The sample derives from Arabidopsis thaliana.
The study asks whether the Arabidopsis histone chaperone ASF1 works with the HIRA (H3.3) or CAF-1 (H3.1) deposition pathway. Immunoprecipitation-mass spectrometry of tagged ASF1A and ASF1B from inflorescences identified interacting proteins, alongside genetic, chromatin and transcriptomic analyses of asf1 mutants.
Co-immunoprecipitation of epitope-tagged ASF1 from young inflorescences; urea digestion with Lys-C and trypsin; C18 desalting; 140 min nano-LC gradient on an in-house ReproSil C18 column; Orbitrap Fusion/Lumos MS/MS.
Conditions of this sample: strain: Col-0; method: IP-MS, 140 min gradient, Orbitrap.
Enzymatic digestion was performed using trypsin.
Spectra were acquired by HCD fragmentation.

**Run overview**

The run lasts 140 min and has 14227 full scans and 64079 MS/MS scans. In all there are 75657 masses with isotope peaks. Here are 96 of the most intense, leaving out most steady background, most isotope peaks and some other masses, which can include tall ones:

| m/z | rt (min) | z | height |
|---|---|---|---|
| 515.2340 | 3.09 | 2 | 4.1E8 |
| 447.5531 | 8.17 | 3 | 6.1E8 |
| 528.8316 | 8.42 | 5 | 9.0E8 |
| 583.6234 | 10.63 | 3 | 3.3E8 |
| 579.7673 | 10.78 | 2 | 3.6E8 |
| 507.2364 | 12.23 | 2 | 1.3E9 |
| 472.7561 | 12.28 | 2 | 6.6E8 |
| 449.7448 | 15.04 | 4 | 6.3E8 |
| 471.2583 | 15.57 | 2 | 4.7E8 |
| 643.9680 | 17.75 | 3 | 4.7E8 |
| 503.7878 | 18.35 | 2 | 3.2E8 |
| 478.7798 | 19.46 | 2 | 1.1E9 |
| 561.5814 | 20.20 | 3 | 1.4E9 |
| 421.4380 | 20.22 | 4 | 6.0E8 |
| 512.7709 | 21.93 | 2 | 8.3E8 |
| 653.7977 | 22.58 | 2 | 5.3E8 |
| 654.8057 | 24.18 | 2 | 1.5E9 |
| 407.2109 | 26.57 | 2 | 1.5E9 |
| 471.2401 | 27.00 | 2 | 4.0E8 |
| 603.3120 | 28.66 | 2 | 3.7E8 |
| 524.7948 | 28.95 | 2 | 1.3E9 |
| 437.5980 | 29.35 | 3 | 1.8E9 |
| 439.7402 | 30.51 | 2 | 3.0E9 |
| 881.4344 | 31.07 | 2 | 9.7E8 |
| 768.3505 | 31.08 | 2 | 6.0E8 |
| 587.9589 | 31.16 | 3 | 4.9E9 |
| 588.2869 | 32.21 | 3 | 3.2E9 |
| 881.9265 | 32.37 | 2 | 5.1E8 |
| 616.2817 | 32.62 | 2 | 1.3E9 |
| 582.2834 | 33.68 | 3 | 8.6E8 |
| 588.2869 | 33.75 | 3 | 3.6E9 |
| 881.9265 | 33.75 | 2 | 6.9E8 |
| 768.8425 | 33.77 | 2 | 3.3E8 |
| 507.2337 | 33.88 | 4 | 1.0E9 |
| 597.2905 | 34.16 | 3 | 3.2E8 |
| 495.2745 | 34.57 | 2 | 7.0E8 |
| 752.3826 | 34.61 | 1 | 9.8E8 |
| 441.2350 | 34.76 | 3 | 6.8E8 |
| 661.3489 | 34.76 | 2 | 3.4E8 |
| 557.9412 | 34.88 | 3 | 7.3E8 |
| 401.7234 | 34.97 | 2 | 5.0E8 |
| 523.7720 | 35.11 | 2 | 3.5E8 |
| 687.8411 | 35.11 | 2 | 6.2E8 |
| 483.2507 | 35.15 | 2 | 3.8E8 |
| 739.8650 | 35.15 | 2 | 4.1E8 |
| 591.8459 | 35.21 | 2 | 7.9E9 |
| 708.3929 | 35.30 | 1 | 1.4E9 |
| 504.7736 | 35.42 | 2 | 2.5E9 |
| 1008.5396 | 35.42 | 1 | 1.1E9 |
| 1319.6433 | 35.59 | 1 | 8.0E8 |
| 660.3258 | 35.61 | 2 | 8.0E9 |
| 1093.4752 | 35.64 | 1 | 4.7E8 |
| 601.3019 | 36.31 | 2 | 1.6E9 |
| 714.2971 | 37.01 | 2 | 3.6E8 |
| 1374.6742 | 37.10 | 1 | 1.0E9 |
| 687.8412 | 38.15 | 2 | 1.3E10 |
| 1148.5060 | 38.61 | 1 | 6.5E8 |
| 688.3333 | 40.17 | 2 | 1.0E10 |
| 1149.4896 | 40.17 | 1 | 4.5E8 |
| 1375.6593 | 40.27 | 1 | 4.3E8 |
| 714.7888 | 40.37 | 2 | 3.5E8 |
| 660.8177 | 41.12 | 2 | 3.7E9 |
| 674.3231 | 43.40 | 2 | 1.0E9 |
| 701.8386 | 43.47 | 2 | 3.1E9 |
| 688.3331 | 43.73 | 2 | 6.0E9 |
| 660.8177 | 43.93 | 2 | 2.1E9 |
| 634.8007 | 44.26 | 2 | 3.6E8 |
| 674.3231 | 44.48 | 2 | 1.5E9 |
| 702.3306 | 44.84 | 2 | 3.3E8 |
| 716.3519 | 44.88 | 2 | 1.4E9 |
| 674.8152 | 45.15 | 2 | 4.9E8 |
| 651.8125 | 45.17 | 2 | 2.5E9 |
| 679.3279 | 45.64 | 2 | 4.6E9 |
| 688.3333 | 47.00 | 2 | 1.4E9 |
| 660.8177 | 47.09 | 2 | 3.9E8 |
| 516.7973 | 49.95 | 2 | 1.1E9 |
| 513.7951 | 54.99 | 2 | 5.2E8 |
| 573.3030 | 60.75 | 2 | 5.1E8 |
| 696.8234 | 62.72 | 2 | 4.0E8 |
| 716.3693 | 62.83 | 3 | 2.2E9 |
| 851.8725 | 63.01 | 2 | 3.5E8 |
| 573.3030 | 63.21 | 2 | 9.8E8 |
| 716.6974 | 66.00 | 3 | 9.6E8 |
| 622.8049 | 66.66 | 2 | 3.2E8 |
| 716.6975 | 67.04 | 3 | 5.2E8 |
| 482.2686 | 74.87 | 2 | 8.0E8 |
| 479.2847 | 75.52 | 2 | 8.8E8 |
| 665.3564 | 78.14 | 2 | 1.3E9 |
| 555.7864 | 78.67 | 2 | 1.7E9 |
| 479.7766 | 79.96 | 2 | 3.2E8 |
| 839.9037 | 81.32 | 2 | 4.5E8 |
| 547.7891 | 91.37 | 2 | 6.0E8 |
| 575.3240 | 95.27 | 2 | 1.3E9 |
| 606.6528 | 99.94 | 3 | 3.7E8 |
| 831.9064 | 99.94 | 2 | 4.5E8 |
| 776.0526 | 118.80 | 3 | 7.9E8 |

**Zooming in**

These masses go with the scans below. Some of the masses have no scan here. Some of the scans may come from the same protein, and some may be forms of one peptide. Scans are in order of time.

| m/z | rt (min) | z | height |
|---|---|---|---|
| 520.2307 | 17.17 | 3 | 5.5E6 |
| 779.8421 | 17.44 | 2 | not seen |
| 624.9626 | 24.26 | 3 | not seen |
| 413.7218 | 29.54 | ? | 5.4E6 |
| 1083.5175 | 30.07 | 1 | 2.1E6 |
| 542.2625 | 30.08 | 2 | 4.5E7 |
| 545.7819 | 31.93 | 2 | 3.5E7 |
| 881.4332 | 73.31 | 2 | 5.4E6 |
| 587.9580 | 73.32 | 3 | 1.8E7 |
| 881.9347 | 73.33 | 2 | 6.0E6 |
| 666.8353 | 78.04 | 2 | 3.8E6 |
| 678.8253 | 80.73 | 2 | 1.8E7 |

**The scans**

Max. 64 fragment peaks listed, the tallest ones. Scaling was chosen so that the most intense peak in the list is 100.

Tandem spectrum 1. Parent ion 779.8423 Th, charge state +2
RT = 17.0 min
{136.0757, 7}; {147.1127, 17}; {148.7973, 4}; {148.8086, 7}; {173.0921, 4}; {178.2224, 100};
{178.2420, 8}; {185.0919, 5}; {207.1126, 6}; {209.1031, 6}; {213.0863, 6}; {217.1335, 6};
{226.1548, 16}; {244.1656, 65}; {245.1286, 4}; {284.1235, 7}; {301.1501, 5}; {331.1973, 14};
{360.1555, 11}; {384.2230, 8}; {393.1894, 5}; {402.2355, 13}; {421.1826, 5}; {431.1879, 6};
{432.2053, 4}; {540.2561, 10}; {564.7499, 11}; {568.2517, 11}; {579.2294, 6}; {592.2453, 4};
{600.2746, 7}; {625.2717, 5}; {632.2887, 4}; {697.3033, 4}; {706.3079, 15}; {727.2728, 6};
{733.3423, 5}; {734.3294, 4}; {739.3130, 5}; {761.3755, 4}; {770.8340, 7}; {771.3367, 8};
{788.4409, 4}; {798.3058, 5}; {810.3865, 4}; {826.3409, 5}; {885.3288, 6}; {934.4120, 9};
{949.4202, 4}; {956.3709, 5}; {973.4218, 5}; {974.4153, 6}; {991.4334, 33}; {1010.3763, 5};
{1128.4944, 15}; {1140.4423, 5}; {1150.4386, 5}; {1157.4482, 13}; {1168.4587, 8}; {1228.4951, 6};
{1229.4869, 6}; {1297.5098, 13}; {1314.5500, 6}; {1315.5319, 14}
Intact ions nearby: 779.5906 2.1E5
Annotated peaks:
147.1127: y1 +K
244.1656: y2 +P
331.1973: y3 +S
402.2355: y4 +A
632.2887: y6 +DD
733.3423: y7 +T
934.4120: y9 +NS
991.4334: y10 +G
1128.4944: y11 +H
564.7499: y11^2
600.2746: y12^2 +A
1314.5500: y13 +D
706.3079: y14^2 +P
245.1286: b2 +FP
360.1555: b3 +D
431.1879: b4 +A
568.2517: b5 +H
625.2717: b6 +G
739.3130: b7 +N
826.3409: b8 +S
1157.4482: b11 +TDD
579.2294: b11^2
1228.4951: b12 +A
226.1548: y2-18
384.2230: y4-18
973.4218: y10-18
974.4153: y10-17
697.3033: y14-18^2
1297.5098: b13-18
217.1335: a2
540.2561: a5
770.8340: parent-18^2
771.3367: parent-17^2
185.0919: int(SP)
209.1031: int(AH)
213.0863: int(PD)
284.1235: int(PDA)
421.1826: int(PDAH)
592.2453: int(PDAHGN)
Likeliest peptide: FPDAHGNSTDDASPK [firm]
From: Uncharacterized protein (At1g29320, A0A178WI54)

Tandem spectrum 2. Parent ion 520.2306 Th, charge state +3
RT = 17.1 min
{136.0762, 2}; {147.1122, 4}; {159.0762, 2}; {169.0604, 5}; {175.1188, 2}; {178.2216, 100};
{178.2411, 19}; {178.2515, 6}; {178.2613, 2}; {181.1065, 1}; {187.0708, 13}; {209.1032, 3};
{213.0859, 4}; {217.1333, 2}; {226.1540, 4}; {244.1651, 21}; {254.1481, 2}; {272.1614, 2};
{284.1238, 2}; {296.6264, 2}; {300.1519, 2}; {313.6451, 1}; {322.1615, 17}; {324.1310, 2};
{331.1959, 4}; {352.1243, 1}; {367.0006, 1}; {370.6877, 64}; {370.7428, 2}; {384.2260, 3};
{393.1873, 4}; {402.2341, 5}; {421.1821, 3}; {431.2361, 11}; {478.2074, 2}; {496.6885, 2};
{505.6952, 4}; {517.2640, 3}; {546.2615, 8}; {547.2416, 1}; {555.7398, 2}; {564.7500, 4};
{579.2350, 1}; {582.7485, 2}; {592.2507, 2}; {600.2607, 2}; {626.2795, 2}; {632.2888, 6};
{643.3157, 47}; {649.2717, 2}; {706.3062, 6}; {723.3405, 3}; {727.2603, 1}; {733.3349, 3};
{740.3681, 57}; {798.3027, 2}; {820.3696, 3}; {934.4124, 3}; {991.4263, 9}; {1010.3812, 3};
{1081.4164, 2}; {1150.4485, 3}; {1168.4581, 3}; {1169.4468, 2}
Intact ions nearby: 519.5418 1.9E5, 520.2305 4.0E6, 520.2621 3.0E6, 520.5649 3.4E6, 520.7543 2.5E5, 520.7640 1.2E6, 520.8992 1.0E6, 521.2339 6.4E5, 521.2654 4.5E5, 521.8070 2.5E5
The same neutral mass as scan 1, at another charge and at about the same time. Shared peaks include scan 1's y4, y6, y7, y9, y10, y11^2, y12^2 and y14^2.
Annotated peaks:
147.1122: y1 +K
244.1651: y2 +P
331.1959: y3 +S
402.2341: y4 +A
517.2640: y5 +D
632.2888: y6 +D
733.3349: y7 +T
820.3696: y8 +S
934.4124: y9 +N
991.4263: y10 +G
564.7500: y11^2 +H
600.2607: y12^2 +A
706.3062: y14^2 +PD
579.2350: b11^2
226.1540: y2-18
384.2260: y4-18
555.7398: y11-18^2
649.2717: y13-17^2
217.1333: a2
Likeliest peptide: FPDAHGNSTDDASPK [firm]
From: Uncharacterized protein (At1g29320, A0A178WI54)
Likely co-fragmented peptide: EGIPPDQQR, 2+, precursor 520.26. Ions: y1 175.1188, b2 187.0708, y3 431.2361, y4 546.2615, y5 643.3157, y6 740.3681

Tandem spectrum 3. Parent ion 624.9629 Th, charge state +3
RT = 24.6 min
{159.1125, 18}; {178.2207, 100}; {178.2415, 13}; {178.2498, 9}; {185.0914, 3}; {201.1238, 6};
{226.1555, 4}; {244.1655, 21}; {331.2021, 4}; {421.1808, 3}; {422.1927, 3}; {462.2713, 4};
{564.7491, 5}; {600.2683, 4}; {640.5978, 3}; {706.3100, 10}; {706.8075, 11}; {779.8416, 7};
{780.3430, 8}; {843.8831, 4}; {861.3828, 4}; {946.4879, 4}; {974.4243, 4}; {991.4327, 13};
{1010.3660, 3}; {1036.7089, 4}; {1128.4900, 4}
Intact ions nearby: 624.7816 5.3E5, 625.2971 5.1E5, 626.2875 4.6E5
Relative to scan 1, this peptide measures about 314.20 Da heavier. Shared peaks include that scan's y2, y10, y11, y11^2, y12^2 and y14^2.
Annotated peaks:
244.1655: y2 +PK
991.4327: y10
1128.4900: y11 +H
564.7491: y11^2
600.2683: y12^2 +A
706.3100: y14^2 +PD
779.8416: y15^2 +F
843.8831: y16^2 +K
462.2713: b4
226.1555: y2-18
159.1125: a2
421.1808: int(PDAH)
706.8075: y14^2+i
780.3430: y15^2+i
Likeliest peptide: SVKFPDAHGNSTDDASPK [good]
From: Uncharacterized protein (At1g29320, A0A178WI54)

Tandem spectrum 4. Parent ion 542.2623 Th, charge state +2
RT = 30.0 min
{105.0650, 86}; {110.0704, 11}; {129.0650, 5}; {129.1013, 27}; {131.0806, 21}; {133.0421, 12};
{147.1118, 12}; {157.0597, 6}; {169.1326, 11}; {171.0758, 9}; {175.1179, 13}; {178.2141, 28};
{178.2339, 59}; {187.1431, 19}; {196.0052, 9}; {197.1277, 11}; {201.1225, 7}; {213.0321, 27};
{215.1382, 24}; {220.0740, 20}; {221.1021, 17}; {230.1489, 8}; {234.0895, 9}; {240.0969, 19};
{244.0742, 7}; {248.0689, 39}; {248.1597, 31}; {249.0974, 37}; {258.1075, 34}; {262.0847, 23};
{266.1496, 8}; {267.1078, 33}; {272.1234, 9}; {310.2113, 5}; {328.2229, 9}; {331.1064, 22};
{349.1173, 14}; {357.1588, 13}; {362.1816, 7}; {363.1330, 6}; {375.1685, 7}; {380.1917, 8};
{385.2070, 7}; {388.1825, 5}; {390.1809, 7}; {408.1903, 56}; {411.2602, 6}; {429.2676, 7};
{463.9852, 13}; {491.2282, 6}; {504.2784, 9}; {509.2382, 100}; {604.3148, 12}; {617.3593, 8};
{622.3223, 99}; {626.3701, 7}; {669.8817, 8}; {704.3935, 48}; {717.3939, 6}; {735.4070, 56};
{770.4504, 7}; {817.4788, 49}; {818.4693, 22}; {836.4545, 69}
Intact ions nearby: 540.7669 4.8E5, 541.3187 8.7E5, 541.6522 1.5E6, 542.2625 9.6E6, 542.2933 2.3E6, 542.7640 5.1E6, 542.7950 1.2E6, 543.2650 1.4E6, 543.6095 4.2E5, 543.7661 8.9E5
Annotated peaks:
147.1118: y1 +K
248.1597: y2 +T
408.1903: y3 +C[Carbamidomethyl]
509.2382: y4 +T
622.3223: y5 +L
735.4070: y6 +L
836.4545: y7 +T
248.0689: b2 +SC[Carbamidomethyl]
349.1173: b3 +T
129.1013: y1-18
230.1489: y2-18
390.1809: y3-18
491.2282: y4-18
604.3148: y5-18
717.3939: y6-18
331.1064: b3-18
220.0740: a2
187.1431: int(TL-28)
197.1277: int(TL-18)
215.1382: int(TL)
234.0895: int(C[Carbamidomethyl]T-28)
244.0742: int(C[Carbamidomethyl]T-18)
262.0847: int(C[Carbamidomethyl]T)
310.2113: int(TLL-18)
328.2229: int(TLL)
357.1588: int(C[Carbamidomethyl]TL-18)
363.1330: int(TC[Carbamidomethyl]T)
375.1685: int(C[Carbamidomethyl]TL)
429.2676: int(TLLT)
133.0421: C(cam) immonium
Likeliest peptide: SC[Carbamidomethyl]TLLTC[Carbamidomethyl]TK [firm]
From: Uncharacterized protein (At1g29320, A0A178WI54)

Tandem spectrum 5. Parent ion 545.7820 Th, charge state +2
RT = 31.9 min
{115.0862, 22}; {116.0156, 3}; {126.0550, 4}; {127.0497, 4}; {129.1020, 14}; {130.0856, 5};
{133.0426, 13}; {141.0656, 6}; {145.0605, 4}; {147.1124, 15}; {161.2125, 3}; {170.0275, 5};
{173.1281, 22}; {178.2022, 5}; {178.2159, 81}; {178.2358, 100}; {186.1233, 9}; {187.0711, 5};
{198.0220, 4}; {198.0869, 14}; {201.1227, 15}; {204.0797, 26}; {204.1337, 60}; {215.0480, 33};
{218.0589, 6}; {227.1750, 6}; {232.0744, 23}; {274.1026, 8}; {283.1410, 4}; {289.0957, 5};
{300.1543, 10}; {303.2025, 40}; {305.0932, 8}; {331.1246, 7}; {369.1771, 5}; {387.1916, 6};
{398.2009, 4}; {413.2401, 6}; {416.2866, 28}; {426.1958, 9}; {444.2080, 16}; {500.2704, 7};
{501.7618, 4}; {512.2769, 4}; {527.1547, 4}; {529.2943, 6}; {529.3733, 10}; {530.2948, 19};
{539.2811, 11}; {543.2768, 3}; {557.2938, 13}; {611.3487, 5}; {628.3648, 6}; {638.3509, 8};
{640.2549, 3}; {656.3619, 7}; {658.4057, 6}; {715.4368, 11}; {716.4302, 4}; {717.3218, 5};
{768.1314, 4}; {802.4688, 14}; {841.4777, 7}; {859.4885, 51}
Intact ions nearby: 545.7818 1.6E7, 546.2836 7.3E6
Annotated peaks:
147.1124: y1 +K
204.1337: y2 +G
303.2025: y3 +V
416.2866: y4 +L
529.3733: y5 +I
658.4057: y6 +E
715.4368: y7 +G
802.4688: y8 +S
859.4885: y9 +G
232.0744: b2 +AC[Carbamidomethyl]
289.0957: b3 +G
129.1020: y1-18
130.0856: y1-17
186.1233: y2-18
841.4777: y9-18
204.0797: a2
274.1026: int(SGE)
300.1543: int(GEI)
305.0932: int(C[Carbamidomethyl]GS)
331.1246: int(GSGE)
413.2401: int(GEIL)
133.0426: C(cam) immonium
Likeliest peptide: AC[Carbamidomethyl]GSGEILVGK [firm]
From: Uncharacterized protein (At1g29320, A0A178WI54)

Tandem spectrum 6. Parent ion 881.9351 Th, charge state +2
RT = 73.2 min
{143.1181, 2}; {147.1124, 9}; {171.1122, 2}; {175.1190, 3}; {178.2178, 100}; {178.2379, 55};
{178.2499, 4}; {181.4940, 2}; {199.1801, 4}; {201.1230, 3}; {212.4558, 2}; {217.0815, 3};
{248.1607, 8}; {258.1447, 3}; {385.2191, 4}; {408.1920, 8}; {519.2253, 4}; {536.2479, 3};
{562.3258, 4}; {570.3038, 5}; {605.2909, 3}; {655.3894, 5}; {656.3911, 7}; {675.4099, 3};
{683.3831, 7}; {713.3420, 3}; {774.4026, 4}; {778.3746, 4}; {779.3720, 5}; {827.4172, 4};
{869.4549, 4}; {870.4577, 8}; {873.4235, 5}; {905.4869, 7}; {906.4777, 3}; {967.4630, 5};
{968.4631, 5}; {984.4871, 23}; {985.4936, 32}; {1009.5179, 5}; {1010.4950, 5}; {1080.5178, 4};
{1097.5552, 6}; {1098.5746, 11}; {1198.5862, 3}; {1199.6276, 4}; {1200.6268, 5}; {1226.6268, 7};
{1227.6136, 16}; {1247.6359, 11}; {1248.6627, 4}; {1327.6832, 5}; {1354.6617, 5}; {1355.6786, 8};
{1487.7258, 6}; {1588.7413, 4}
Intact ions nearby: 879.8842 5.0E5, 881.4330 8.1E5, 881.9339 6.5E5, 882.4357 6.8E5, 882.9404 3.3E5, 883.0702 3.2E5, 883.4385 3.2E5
Annotated peaks:
147.1124: y1 +K
248.1607: y2 +T
408.1920: y3 +C[Carbamidomethyl]
536.2479: y4 +Q
778.3746: y6 +LE
385.2191: b3 +RVE
570.3038: b5 +AN
683.3831: b6 +I
869.4549: b7 +W
984.4871: b8 +D
1097.5552: b9 +L
1226.6268: b10 +E
1354.6617: b11 +Q
519.2253: y4-17
1588.7413: y13-17
967.4630: b8-17
605.2909: b10-17^2
655.3894: a6
656.3911: a6+i
779.3720: y6+i
870.4577: b7+i
968.4631: b8-17+i
985.4936: b8+i
Likeliest peptide: RVEANIWDLEQC[Carbamidomethyl]TK selected as M+1 [firm]
From: Uncharacterized protein (At1g29320, A0A178WI54)

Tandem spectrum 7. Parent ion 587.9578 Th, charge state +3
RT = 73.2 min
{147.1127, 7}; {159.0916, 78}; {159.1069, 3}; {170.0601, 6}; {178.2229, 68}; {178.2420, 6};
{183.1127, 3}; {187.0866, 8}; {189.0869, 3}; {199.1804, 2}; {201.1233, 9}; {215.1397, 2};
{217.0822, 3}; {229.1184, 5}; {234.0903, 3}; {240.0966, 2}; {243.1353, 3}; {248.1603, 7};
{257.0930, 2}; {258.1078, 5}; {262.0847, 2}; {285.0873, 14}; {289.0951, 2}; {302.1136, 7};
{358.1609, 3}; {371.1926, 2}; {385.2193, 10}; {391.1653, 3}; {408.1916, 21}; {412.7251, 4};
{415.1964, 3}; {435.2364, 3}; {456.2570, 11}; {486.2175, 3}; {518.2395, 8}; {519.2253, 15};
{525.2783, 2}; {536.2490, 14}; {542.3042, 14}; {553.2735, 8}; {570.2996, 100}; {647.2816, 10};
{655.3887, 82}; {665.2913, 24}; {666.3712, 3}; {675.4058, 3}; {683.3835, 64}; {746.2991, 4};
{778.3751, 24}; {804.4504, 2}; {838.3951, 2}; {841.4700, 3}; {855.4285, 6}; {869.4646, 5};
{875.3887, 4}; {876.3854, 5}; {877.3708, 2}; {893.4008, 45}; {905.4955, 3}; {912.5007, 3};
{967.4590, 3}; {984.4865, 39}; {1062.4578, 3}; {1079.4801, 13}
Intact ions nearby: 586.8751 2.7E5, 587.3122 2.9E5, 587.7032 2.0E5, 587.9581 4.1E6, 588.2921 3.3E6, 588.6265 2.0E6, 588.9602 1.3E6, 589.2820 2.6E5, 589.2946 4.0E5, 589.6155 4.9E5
Annotated peaks:
147.1127: y1 +K
248.1603: y2 +T
408.1916: y3 +C[Carbamidomethyl]
536.2490: y4 +Q
665.2913: y5 +E
778.3751: y6 +L
893.4008: y7 +D
1079.4801: y8 +W
385.2193: b3 +RVE
456.2570: b4 +A
570.2996: b5 +N
683.3835: b6 +I
869.4646: b7 +W
435.2364: b7^2
984.4865: b8 +D
391.1653: y3-17
518.2395: y4-18
519.2253: y4-17
647.2816: y5-18
875.3887: y7-18
1062.4578: y8-17
553.2735: b5-17
967.4590: b8-17
542.3042: a5
655.3887: a6
841.4700: a7
201.1233: int(VE-28)
215.1397: int(LE-28)
229.1184: int(VE)
234.0903: int(C[Carbamidomethyl]T-28)
240.0966: int(EQ-18)
243.1353: int(LE)
258.1078: int(EQ)
262.0847: int(C[Carbamidomethyl]T)
289.0951: int(QC[Carbamidomethyl])
302.1136: int(WD)
358.1609: int(DLE)
371.1926: int(LEQ)
415.1964: int(IWD)
486.2175: int(DLEQ)
159.0916: W immonium
Likeliest peptide: RVEANIWDLEQC[Carbamidomethyl]TK [firm]
From: Uncharacterized protein (At1g29320, A0A178WI54)
Likely co-fragmented peptide: SEDGKNDITELTNSLK, 3+, precursor 588.63. Ions: b2 217.0822, y6 675.4058, b7 746.2991, y7 804.4504, y8 905.4955

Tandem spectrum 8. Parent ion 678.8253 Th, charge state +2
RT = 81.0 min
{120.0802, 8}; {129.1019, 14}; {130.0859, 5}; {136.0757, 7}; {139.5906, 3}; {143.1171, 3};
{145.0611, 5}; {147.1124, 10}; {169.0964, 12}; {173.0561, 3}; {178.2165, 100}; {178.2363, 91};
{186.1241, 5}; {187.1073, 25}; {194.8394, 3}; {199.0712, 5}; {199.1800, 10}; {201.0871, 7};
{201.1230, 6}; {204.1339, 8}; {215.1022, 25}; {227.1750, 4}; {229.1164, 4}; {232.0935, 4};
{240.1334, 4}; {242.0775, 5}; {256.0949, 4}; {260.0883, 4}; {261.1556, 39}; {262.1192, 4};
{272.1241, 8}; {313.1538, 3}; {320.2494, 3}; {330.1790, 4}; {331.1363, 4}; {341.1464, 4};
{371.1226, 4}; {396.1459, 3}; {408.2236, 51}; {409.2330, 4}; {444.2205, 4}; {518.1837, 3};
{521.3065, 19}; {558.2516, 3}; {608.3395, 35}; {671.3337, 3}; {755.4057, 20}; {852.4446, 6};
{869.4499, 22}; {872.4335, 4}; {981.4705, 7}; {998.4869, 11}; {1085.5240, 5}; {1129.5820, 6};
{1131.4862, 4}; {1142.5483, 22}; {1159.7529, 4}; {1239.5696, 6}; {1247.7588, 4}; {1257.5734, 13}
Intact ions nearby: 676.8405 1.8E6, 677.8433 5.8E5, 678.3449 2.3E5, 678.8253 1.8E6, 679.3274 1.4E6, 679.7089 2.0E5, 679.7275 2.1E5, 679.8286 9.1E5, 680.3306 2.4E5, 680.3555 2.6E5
Annotated peaks:
147.1124: y1 +K
204.1339: y2 +G
261.1556: y3 +G
408.2236: y4 +F
521.3065: y5 +L
608.3395: y6 +S
755.4057: y7 +F
869.4499: y8 +N
998.4869: y9 +E
1085.5240: y10 +S
1142.5483: y11 +G
1257.5734: y12 +D
215.1022: b2 +VD
272.1241: b3 +G
129.1019: y1-18
130.0859: y1-17
186.1241: y2-18
981.4705: y9-17
1239.5696: y12-18
341.1464: b4-18
187.1073: a2
145.0611: int(GS)
173.0561: int(DG)
201.1230: int(SL)
242.0775: int(DGS-18)
260.0883: int(DGS)
262.1192: int(NF)
120.0802: F immonium
Likeliest peptide: VDGSENFSLFGGK [firm]
From: Uncharacterized protein (At1g29320, A0A178WI54)

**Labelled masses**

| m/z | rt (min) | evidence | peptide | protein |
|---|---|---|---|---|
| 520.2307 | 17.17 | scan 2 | FPDAHGNSTDDASPK | Uncharacterized protein (A0A178WI54) |
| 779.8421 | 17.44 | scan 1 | FPDAHGNSTDDASPK | Uncharacterized protein (A0A178WI54) |
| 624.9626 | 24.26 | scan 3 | SVKFPDAHGNSTDDASPK | Uncharacterized protein (A0A178WI54) |
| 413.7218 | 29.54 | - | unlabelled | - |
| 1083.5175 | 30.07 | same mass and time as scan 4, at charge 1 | SC[Carbamidomethyl]TLLTC[Carbamidomethyl]TK | Uncharacterized protein (A0A178WI54) |
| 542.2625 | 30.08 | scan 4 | SC[Carbamidomethyl]TLLTC[Carbamidomethyl]TK | Uncharacterized protein (A0A178WI54) |
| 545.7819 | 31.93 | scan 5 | AC[Carbamidomethyl]GSGEILVGK | Uncharacterized protein (A0A178WI54) |
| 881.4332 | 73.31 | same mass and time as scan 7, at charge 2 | RVEANIWDLEQC[Carbamidomethyl]TK | Uncharacterized protein (A0A178WI54) |
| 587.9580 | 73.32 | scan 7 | RVEANIWDLEQC[Carbamidomethyl]TK | Uncharacterized protein (A0A178WI54) |
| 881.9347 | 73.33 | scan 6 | RVEANIWDLEQC[Carbamidomethyl]TK selected as M+1 | Uncharacterized protein (A0A178WI54) |
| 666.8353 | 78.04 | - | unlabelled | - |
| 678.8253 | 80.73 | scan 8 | VDGSENFSLFGGK | Uncharacterized protein (A0A178WI54) |

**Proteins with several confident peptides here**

- Scans 1, 2, 3, 4, 5, 6, 7 and 8: 6 peptides of Uncharacterized protein (At1g29320, A0A178WI54). These scans cover residues 123-131, 139-156 and 160-197 of its 468 residues.